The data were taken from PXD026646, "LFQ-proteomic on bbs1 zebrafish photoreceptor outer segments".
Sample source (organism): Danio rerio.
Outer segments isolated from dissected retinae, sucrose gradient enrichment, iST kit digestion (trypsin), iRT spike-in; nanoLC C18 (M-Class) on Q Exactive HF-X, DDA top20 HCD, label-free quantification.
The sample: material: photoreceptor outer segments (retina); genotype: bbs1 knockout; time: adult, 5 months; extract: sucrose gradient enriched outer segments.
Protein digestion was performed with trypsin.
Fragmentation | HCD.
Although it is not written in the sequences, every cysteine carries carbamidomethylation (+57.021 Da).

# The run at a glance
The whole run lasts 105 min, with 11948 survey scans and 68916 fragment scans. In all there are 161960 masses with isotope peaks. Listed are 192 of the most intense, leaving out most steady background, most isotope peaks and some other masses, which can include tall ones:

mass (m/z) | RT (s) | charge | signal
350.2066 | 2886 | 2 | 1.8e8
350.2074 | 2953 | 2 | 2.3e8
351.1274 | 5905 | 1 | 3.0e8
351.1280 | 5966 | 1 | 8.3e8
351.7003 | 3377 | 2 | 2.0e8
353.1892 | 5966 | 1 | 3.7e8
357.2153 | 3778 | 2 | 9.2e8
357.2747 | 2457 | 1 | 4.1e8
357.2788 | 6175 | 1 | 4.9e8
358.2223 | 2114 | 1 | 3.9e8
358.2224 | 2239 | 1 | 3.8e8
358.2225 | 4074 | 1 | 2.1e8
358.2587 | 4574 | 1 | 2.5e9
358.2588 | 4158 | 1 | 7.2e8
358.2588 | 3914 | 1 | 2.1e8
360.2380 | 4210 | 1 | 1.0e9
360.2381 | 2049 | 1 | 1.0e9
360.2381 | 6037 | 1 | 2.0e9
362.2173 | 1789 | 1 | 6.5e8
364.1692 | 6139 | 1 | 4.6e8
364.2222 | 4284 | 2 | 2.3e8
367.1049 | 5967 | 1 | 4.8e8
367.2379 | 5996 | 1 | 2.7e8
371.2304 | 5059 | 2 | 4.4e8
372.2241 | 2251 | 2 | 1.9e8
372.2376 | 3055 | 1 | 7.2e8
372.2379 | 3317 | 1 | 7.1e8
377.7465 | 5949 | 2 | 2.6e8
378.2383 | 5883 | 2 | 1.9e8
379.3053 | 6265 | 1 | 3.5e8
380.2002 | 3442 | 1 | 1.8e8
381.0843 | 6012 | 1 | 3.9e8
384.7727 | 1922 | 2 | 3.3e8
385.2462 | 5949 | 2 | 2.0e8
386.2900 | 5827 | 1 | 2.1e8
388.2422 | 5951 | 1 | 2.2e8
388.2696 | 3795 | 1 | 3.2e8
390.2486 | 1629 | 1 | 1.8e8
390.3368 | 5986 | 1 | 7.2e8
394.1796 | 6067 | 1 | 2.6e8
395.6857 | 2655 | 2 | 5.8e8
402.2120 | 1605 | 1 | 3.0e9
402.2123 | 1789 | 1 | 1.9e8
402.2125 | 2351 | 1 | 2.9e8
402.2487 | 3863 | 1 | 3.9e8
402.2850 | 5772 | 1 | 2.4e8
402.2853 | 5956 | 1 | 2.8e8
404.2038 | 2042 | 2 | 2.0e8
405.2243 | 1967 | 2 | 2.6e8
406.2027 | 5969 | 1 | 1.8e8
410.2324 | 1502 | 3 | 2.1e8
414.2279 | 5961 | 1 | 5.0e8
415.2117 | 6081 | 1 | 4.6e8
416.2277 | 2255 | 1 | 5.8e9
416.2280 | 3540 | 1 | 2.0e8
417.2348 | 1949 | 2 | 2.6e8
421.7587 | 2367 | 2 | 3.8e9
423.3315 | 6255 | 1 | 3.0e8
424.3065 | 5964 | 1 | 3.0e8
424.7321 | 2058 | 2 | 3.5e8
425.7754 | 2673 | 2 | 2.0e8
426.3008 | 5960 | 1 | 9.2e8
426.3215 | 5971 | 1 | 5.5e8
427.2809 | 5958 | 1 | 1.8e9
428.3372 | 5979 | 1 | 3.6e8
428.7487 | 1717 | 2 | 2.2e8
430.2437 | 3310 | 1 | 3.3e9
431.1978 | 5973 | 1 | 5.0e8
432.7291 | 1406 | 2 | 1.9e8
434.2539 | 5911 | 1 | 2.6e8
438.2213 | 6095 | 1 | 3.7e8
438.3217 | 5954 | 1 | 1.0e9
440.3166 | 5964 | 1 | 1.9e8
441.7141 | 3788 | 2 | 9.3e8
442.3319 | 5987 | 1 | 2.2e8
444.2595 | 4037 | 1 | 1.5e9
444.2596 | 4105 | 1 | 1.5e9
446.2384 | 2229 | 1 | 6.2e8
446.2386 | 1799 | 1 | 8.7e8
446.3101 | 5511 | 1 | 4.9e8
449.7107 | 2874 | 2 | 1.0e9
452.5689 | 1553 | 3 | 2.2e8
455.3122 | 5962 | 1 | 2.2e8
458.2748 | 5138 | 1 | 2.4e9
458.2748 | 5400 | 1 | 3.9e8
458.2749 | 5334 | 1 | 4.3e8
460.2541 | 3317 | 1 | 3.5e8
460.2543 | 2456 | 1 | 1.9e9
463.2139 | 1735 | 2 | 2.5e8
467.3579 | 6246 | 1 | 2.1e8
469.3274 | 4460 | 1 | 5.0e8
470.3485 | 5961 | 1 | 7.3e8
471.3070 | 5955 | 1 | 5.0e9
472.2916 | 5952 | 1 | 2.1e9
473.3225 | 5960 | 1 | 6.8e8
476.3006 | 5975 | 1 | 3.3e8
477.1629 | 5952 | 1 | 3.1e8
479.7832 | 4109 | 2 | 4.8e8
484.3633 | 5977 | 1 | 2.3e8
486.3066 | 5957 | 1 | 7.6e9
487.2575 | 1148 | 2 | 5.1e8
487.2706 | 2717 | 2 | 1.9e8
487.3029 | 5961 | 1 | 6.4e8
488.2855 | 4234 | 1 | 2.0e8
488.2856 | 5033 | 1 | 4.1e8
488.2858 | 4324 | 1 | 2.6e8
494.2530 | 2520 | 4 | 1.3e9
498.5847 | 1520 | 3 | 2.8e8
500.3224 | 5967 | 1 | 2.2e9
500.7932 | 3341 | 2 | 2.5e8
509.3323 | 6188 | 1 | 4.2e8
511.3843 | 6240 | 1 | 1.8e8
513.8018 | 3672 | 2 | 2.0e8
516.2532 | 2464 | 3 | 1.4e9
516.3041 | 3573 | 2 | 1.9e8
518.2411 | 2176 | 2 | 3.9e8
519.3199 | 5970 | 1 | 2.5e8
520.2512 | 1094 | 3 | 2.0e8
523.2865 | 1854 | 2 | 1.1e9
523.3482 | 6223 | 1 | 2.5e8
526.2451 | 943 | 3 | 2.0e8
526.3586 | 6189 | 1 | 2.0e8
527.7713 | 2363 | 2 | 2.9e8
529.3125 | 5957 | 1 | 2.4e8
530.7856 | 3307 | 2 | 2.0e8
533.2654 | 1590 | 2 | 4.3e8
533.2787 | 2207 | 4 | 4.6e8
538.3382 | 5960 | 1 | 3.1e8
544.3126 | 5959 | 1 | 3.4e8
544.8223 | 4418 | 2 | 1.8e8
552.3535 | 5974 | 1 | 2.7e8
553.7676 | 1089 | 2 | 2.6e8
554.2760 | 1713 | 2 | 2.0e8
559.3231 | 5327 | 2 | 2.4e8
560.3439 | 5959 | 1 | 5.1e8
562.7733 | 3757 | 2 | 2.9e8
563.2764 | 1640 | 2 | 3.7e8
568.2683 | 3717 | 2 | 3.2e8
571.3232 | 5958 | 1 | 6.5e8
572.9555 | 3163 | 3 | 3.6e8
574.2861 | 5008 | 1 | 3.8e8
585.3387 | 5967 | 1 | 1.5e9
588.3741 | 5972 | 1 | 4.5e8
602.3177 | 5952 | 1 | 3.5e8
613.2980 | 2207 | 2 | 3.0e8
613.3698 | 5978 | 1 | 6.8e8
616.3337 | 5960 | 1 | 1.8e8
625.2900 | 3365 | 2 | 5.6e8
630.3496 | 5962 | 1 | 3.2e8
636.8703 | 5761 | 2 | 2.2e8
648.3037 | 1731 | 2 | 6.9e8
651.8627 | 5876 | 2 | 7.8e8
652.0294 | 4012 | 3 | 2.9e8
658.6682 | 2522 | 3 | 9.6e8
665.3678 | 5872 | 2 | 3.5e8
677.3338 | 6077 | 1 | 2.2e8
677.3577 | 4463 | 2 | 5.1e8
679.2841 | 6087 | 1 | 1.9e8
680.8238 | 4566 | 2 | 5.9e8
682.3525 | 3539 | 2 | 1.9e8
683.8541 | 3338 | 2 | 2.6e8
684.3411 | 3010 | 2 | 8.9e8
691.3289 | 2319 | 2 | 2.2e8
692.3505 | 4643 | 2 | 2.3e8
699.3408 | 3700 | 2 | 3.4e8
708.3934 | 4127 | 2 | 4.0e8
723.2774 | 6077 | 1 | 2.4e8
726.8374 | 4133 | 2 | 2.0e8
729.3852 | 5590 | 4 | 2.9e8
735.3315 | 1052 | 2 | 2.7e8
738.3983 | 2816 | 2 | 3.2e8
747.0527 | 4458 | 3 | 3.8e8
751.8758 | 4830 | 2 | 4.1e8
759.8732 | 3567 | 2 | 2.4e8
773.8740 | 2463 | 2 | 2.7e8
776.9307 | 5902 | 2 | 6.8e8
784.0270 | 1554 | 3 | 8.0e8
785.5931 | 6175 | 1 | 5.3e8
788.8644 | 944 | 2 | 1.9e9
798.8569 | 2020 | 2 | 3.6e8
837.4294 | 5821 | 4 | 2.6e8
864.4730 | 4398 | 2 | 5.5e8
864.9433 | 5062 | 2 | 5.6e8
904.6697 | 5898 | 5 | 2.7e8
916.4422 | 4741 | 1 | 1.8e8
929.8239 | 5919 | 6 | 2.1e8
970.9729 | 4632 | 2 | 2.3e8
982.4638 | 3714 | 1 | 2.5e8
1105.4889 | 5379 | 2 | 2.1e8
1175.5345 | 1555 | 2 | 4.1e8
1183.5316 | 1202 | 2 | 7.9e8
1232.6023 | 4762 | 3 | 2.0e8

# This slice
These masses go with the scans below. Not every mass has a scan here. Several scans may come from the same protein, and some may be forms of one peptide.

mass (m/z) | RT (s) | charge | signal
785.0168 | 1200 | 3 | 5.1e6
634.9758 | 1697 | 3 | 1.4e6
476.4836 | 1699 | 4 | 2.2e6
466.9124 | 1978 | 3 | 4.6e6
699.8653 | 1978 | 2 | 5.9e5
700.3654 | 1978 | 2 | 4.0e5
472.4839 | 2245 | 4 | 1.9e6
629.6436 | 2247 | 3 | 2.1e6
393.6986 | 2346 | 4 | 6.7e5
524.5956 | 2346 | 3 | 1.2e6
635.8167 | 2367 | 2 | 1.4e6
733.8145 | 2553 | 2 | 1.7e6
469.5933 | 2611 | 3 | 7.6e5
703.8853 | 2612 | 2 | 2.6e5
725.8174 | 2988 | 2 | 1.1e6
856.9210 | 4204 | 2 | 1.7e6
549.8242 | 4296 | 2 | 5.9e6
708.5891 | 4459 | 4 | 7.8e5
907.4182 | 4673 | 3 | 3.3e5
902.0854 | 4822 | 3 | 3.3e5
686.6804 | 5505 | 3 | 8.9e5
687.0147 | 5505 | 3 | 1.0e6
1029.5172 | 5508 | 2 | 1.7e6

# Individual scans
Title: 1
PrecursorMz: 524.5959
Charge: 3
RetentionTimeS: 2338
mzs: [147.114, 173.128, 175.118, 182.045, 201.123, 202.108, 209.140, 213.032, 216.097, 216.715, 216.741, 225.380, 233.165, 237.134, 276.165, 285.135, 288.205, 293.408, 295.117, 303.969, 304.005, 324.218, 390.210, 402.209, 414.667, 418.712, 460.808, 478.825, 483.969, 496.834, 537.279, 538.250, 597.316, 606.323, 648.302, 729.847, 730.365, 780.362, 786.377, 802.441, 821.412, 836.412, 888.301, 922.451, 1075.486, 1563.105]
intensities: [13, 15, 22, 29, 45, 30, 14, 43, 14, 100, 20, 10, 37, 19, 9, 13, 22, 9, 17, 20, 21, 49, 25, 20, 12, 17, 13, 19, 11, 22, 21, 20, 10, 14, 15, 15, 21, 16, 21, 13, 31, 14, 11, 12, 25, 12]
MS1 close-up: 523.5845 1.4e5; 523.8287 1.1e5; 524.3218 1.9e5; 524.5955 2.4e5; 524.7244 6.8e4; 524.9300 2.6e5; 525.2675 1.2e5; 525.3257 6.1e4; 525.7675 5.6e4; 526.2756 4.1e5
Likeliest peptide: LFHVHGTNEFNTR
Confidence: 99%
Explained peaks:
233.165: a2
390.210: y3
1075.486: y9
175.118: y1
537.279: y4
538.250: y9++
780.362: y6
729.847: y12++
648.302: y5-H2O
276.165: y2

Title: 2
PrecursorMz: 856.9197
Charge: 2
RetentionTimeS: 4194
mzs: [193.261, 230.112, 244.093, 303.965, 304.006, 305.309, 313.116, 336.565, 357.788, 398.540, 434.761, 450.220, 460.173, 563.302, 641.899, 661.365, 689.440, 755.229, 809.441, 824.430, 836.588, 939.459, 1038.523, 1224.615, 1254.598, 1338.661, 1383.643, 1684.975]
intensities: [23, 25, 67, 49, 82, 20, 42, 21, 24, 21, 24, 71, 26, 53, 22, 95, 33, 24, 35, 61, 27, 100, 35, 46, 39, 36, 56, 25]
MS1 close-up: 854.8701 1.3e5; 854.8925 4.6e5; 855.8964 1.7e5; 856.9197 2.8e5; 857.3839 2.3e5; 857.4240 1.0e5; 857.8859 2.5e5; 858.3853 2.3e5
Likeliest peptide: SSSLNSNDVFVLSTDK
Confidence: 90%
Explained peaks:
450.220: y4
244.093: b3-H2O
563.302: y5
1224.615: y11
1338.661: y12
809.441: y7

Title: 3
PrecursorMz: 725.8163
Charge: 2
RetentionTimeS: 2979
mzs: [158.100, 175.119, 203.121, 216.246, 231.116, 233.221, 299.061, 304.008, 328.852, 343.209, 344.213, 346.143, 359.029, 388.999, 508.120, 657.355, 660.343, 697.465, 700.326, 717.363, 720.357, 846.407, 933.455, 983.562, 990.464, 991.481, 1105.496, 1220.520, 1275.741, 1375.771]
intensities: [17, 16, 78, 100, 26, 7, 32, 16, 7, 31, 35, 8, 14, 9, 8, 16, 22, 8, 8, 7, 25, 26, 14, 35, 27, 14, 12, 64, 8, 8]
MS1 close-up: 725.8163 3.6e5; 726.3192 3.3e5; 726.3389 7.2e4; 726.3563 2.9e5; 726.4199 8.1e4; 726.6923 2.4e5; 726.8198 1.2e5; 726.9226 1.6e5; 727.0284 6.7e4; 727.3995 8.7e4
Likeliest peptide: MVDDGSGEAEVWR
Confidence: 99%
Explained peaks:
203.121: a2
1220.520: y11
990.464: y9
846.407: y7
231.116: b2
660.343: y5
175.119: y1
933.455: y8
1105.496: y10
346.143: b3

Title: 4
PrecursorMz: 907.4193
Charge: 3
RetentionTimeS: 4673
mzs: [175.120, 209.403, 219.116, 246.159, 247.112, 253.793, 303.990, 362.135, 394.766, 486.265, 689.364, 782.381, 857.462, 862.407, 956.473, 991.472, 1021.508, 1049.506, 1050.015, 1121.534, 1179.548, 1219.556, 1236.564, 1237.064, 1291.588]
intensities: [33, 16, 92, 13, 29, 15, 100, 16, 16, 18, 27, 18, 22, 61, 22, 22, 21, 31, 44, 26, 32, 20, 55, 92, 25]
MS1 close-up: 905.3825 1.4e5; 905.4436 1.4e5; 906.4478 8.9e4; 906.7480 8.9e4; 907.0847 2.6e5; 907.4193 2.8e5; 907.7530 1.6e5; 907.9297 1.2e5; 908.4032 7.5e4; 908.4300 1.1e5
Likeliest peptide: M(+15.99)VDDGSGEAEVWRIEDNELAPVDR via the M+2 peak
Confidence: 90%
Explained peaks:
219.116: a2
1237.064: y22++ isotope
1236.564: y22++
1050.015: y18++ isotope
175.120: y1
1049.506: y18++
247.112: b2
1121.534: y20++
956.473: y16++
486.265: y4
362.135: b3

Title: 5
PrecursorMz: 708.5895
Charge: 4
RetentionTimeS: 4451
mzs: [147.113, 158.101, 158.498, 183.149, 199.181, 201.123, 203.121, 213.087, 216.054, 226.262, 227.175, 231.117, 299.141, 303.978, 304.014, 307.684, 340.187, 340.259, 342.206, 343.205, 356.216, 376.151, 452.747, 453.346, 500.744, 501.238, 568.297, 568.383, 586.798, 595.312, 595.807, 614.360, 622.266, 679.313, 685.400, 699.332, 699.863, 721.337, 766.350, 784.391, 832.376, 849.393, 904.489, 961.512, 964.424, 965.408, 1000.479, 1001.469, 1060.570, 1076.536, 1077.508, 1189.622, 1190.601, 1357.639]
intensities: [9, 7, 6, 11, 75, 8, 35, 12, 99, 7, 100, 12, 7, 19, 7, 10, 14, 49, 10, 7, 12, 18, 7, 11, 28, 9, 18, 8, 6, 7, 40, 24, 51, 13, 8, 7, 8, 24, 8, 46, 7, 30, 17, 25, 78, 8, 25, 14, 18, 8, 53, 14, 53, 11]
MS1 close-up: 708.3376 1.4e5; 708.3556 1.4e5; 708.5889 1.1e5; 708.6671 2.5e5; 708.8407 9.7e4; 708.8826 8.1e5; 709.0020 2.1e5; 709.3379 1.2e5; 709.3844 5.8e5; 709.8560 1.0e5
Likeliest peptide: MVDDGSGEAEVWRIEDNELAPVDRK via the M+1 peak
Confidence: 60%
Other candidates: something else 40%
Explained peaks:
203.121: a2
614.360: y5
231.117: b2
307.684: y5++
147.113: y1
685.400: y6
1076.536: y18-NH3++
699.863: y12++
343.205: y6++

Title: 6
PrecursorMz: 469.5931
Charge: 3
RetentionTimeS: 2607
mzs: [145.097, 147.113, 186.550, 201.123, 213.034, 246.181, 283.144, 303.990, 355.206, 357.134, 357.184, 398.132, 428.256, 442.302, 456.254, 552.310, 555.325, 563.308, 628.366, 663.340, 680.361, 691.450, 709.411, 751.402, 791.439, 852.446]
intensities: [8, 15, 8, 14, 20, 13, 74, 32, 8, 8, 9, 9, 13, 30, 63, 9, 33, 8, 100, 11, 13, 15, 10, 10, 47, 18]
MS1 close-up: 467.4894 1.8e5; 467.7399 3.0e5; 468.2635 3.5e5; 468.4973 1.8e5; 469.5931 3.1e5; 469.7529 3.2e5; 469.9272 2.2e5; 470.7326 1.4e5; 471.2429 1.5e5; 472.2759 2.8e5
Likeliest peptide: REAVVTAQEYLK
Confidence: 99%
Explained peaks:
456.254: b4
555.325: b5
852.446: y7
147.113: y1
680.361: y5
663.340: y5-NH3
751.402: y6
552.310: y4
357.184: b3
355.206: b7-H2O++

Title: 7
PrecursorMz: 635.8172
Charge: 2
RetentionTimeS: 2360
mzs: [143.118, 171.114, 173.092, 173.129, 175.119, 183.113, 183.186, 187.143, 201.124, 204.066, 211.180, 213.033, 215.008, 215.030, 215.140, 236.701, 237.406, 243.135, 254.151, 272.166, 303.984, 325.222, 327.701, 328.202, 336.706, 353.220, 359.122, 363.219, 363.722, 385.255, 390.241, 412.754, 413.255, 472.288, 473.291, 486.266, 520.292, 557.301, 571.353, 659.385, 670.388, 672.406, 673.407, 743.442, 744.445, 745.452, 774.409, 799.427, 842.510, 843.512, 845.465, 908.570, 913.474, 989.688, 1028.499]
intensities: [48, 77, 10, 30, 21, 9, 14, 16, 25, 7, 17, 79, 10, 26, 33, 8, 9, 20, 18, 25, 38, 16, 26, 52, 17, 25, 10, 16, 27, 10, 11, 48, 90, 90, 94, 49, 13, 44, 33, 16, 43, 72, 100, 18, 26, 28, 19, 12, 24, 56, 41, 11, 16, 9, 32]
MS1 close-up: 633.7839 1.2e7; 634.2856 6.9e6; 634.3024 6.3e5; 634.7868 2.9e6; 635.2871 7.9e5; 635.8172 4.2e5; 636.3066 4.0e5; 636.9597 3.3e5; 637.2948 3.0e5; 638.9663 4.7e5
Likeliest peptide: IEDNELAPVDR
Confidence: 99%
Explained peaks:
486.266: y4
557.301: y5
670.388: y6
215.140: a2
1028.499: y9
175.119: y1
243.135: b2
913.474: y8
799.427: y7

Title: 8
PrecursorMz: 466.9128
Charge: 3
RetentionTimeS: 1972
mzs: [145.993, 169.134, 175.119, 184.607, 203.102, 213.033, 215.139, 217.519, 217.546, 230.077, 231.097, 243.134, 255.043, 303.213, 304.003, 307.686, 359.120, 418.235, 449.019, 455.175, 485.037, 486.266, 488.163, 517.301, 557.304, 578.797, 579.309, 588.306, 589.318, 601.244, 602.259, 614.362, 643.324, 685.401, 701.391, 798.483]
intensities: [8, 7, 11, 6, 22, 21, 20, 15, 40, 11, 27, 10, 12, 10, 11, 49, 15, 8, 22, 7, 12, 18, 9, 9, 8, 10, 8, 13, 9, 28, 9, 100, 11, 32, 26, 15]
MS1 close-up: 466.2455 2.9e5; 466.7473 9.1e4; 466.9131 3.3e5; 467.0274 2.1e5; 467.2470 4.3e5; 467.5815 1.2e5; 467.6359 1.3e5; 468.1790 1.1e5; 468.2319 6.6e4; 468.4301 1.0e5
Compared with scan 7, this peptide measures about 128.10 Da heavier. Recurring here: that scan's b2. Shifted by that mass: scan 7's y1 to 303.213 (y2 here), y4 to 614.362 (y5 here), y5 to 685.401 (y6 here), y6 to 798.483 (y7 here).
Likeliest peptide: IEDNELAPVDRK
Confidence: 99%
Explained peaks:
614.362: y5
307.686: y5++
685.401: y6
601.244: b5
215.139: a2
359.120: int(EDN)
798.483: y7
643.324: y11++
230.077: int(DN)
243.134: b2
303.213: y2
578.797: y10++
517.301: y4
488.163: int(EDNE)
418.235: y3
455.175: b4-NH3

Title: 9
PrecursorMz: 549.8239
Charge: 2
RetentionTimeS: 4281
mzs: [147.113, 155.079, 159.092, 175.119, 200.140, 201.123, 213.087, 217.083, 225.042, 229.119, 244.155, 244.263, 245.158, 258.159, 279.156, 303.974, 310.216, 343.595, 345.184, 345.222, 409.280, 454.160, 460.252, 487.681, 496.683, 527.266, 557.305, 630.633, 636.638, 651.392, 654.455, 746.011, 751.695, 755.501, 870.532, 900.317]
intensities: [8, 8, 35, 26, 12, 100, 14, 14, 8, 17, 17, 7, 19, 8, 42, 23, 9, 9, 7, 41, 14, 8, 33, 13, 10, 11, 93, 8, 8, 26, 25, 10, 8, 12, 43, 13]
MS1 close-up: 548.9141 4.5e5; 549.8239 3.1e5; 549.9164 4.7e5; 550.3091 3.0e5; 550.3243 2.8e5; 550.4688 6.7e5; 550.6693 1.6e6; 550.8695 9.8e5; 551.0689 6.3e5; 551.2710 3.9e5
Likeliest peptide: DLDTPVLVVK
Confidence: 90%
Explained peaks:
201.123: a2
870.532: y8
654.455: y6
229.119: b2
409.280: int(PVLV)
755.501: y7
147.113: y1

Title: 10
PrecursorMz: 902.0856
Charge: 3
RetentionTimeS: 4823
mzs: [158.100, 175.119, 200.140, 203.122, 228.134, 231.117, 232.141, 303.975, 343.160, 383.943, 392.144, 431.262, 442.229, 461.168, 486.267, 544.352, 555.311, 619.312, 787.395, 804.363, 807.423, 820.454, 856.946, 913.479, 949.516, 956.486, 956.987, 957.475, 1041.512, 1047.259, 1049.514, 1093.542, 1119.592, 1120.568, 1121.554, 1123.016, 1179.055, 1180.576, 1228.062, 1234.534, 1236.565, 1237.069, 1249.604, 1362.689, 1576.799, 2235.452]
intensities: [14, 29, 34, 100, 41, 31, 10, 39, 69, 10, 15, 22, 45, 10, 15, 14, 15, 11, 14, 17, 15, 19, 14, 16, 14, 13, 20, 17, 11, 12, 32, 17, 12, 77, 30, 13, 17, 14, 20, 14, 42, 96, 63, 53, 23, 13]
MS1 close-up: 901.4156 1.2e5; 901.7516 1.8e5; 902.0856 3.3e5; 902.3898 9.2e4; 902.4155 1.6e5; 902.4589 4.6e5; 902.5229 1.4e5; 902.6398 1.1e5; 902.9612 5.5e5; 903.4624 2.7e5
Likeliest peptide: MVDDGSGEAEVWRIEDNELAPVDR via the M+2 peak
Confidence: 90%
Explained peaks:
203.122: a2
1237.069: y22++ isotope
1236.565: y22++
1049.514: y18++
231.117: b2
1121.554: y20++
175.119: y1
1228.062: y22-NH3++
956.987: y16++ isotope
1179.055: y21++
913.479: y8
486.267: y4
956.486: y16++
461.168: b4

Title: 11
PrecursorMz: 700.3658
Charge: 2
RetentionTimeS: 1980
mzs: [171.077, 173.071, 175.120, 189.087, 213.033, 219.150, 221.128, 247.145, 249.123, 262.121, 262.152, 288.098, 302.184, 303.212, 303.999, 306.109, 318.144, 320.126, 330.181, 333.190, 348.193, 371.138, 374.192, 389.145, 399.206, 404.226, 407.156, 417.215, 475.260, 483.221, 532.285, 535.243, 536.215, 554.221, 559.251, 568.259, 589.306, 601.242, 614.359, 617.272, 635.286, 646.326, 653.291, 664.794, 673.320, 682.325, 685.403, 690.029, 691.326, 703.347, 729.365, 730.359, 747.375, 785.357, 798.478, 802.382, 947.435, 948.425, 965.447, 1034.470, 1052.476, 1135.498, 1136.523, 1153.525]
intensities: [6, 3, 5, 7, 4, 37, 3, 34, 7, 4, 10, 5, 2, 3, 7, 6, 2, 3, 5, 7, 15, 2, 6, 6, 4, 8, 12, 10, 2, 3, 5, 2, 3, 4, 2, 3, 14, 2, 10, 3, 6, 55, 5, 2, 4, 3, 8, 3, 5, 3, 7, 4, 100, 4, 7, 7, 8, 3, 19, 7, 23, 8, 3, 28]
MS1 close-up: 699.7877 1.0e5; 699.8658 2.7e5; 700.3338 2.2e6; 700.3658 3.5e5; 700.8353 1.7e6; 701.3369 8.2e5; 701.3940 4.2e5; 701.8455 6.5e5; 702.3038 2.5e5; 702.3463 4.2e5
Likeliest peptide: no peptide assigned

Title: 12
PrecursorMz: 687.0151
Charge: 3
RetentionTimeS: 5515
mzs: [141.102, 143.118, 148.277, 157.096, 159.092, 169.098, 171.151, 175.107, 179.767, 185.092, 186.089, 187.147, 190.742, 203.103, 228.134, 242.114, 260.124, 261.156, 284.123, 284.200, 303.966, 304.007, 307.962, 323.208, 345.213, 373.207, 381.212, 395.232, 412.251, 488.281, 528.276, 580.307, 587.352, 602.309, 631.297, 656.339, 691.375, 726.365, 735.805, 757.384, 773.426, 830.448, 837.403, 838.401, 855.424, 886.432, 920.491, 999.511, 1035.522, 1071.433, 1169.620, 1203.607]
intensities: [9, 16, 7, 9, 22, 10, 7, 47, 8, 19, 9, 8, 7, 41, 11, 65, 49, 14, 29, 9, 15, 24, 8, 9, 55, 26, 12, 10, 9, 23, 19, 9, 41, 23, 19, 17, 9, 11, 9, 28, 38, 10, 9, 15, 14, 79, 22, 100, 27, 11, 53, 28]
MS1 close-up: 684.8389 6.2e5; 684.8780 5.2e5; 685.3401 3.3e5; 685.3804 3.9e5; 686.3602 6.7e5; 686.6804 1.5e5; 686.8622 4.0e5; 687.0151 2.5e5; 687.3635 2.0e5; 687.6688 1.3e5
Likeliest peptide: QVIAEGQEPADFWVNLGGK via the M+1 peak
Confidence: 99%
Explained peaks:
587.352: y6
773.426: y7
284.123: int(PAD)
1203.607: y11
1035.522: y9
488.281: y5
602.309: y11++
920.491: y8
159.092: immonium W
838.401: b8-NH3
261.156: y3
855.424: b8
228.134: b2
726.365: b7
395.232: b4-NH3
580.307: b6-H2O
837.403: b8-H2O
412.251: b4
323.208: b3-H2O

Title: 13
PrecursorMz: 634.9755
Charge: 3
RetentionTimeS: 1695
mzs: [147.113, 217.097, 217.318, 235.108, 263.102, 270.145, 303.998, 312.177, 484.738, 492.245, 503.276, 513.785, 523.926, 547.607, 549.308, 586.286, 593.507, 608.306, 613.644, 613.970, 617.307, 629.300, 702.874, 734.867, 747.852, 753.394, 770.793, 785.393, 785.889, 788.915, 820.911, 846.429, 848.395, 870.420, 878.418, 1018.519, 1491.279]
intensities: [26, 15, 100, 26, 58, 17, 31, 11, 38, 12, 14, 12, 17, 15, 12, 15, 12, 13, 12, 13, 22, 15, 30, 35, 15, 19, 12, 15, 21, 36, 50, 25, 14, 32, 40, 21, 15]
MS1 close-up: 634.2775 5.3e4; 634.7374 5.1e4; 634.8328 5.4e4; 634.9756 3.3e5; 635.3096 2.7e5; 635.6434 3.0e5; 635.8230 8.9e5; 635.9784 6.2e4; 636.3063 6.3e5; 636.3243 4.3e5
Likeliest peptide: FDATSM(+15.99)HARPDIAAQQK
Confidence: 90%
Explained peaks:
263.102: b2
820.911: y15++
878.418: y16++
788.915: y15-CH4SO++
734.867: y13++
702.874: y13-CH4SO++
147.113: y1
235.108: a2
846.429: y16-CH4SO++
785.889: y14++ isotope
753.394: y14-CH4SO++
547.607: y15+++
785.393: y14++
629.300: precursor-NH3+++
613.644: precursor-CH4SO+++
549.308: y10++
513.785: y9++

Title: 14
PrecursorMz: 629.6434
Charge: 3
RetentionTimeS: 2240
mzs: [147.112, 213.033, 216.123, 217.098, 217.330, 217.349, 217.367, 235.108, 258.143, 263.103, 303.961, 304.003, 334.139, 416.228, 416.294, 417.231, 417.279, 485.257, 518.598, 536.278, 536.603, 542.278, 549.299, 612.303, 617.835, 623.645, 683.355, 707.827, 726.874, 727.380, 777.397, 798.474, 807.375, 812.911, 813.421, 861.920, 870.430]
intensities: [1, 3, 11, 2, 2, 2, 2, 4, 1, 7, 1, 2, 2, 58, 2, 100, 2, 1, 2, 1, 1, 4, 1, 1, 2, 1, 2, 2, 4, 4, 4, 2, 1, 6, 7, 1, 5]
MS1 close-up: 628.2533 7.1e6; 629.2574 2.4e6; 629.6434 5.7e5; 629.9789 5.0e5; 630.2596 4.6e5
Compared with scan 13, this peptide measures about 16.00 Da lighter. The peaks in common include scan 13's b2, y1 and y10++. Shifted by that mass, divided by the ion's charge: scan 13's y13++ to 726.874, y14++ to 777.397, y15++ to 812.911, y15+++ to 542.278, y16++ to 870.430.
Likeliest peptide: FDATSMHARPDIAAQQK
Confidence: 99%
Explained peaks:
263.103: b2
812.911: y15++
870.430: y16++
727.380: y13++ isotope
777.397: y14++
726.874: y13++
235.108: a2
542.278: y15+++
683.355: y12++
617.835: y11++
334.139: b3
518.598: y14+++
549.299: y10++
147.112: y1
258.143: y2-NH3
623.645: precursor-H2O+++

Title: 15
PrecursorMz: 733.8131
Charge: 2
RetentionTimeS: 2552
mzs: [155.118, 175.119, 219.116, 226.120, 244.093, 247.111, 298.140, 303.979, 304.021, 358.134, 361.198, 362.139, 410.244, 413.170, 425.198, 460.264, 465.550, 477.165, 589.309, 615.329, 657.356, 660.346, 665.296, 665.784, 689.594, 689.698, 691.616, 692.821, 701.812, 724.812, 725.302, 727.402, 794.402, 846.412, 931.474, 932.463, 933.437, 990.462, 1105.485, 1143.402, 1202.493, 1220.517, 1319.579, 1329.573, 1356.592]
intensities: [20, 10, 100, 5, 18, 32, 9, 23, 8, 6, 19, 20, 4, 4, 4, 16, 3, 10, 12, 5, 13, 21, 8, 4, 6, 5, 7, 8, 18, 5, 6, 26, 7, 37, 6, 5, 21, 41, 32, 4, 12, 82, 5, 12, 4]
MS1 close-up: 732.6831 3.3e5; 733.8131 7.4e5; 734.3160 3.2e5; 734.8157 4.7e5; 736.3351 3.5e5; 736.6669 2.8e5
Against scan 3, this peptide measures about 15.99 Da heavier. The peaks in common include scan 3's y1, y5, y7, y8, y9, y10 and y11. Moved by the same mass: that scan's b2 to 247.111, b3 to 362.139.
Likeliest peptide: M(+15.99)VDDGSGEAEVWR
Confidence: 99%
Explained peaks:
219.116: a2
1220.517: y11
990.462: y9
846.412: y7
1105.485: y10
247.111: b2
933.437: y8
660.346: y5
362.139: b3
361.198: y2
701.812: precursor-CH4SO++
460.264: y3
589.309: y4
477.165: b4
175.119: y1
298.140: b3-CH4SO
725.302: precursor-NH3++
1319.579: y12
724.812: precursor-H2O++
413.170: b4-CH4SO

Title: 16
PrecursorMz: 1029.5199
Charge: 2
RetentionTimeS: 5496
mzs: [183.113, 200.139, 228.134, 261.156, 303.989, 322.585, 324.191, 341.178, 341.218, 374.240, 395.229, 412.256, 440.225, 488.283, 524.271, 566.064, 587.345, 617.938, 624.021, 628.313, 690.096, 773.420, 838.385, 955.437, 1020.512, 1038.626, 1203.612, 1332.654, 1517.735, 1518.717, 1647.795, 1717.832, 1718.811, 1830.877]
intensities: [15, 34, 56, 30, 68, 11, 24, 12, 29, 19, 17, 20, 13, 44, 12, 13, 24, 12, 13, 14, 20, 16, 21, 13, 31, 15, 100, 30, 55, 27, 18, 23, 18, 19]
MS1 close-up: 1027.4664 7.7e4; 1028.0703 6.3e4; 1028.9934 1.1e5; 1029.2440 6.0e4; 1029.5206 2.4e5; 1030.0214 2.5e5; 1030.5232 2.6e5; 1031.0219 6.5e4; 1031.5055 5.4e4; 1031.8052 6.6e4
Likeliest peptide: QVIAEGQEPADFWVNLGGK
Confidence: 99%
Explained peaks:
1203.612: y11
228.134: b2
1517.735: y14
488.283: y5
200.139: a2
1020.512: precursor-H2O++
1332.654: y12
261.156: y3
341.218: b3
587.345: y6
324.191: b3-NH3
1717.832: y16
838.385: b8-NH3
412.256: b4
1830.877: y17
374.240: y4
395.229: b4-NH3
773.420: y7
524.271: b5-NH3

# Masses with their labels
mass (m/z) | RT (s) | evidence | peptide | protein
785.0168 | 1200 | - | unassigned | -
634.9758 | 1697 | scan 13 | FDATSM(+15.99)HARPDIAAQQK | vil1
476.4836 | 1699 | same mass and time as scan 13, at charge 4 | FDATSM(+15.99)HARPDIAAQQK | vil1
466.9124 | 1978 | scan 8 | IEDNELAPVDRK | vil1
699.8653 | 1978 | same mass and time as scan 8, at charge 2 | IEDNELAPVDRK | vil1
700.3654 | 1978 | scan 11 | unassigned | -
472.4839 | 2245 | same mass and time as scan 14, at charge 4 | FDATSMHARPDIAAQQK | vil1
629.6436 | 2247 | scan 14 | FDATSMHARPDIAAQQK | vil1
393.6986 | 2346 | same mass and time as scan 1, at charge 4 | LFHVHGTNEFNTR | vil1
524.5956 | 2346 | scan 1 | LFHVHGTNEFNTR | vil1
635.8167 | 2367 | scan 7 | IEDNELAPVDR | vil1
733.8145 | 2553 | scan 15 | M(+15.99)VDDGSGEAEVWR | vil1
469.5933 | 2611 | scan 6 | REAVVTAQEYLK | vil1
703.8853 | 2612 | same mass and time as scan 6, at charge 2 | REAVVTAQEYLK | vil1
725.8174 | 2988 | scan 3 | MVDDGSGEAEVWR | vil1
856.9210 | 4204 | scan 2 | SSSLNSNDVFVLSTDK | vil1
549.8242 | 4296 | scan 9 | DLDTPVLVVK | vil1
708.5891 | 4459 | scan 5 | MVDDGSGEAEVWRIEDNELAPVDRK via the M+1 peak (uncertain) | vil1, if the peptide is right
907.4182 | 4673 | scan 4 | M(+15.99)VDDGSGEAEVWRIEDNELAPVDR via the M+2 peak | vil1
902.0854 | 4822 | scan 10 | MVDDGSGEAEVWRIEDNELAPVDR via the M+2 peak | vil1
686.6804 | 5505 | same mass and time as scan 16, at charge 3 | QVIAEGQEPADFWVNLGGK | vil1
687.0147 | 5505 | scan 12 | QVIAEGQEPADFWVNLGGK via the M+1 peak | vil1
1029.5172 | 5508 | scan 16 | QVIAEGQEPADFWVNLGGK | vil1

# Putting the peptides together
- Scans 1, 2, 3, 4, 6, 7, 8, 9, 10, 12, 13, 14, 15 and 16: 10 peptides of Villin-1 (vil1, F1QVU3). These scans cover residues 377-418, 519-531, 539-554, 585-603, 674-685 and 692-701 of its 834 residues. Scan 5 may belong here too.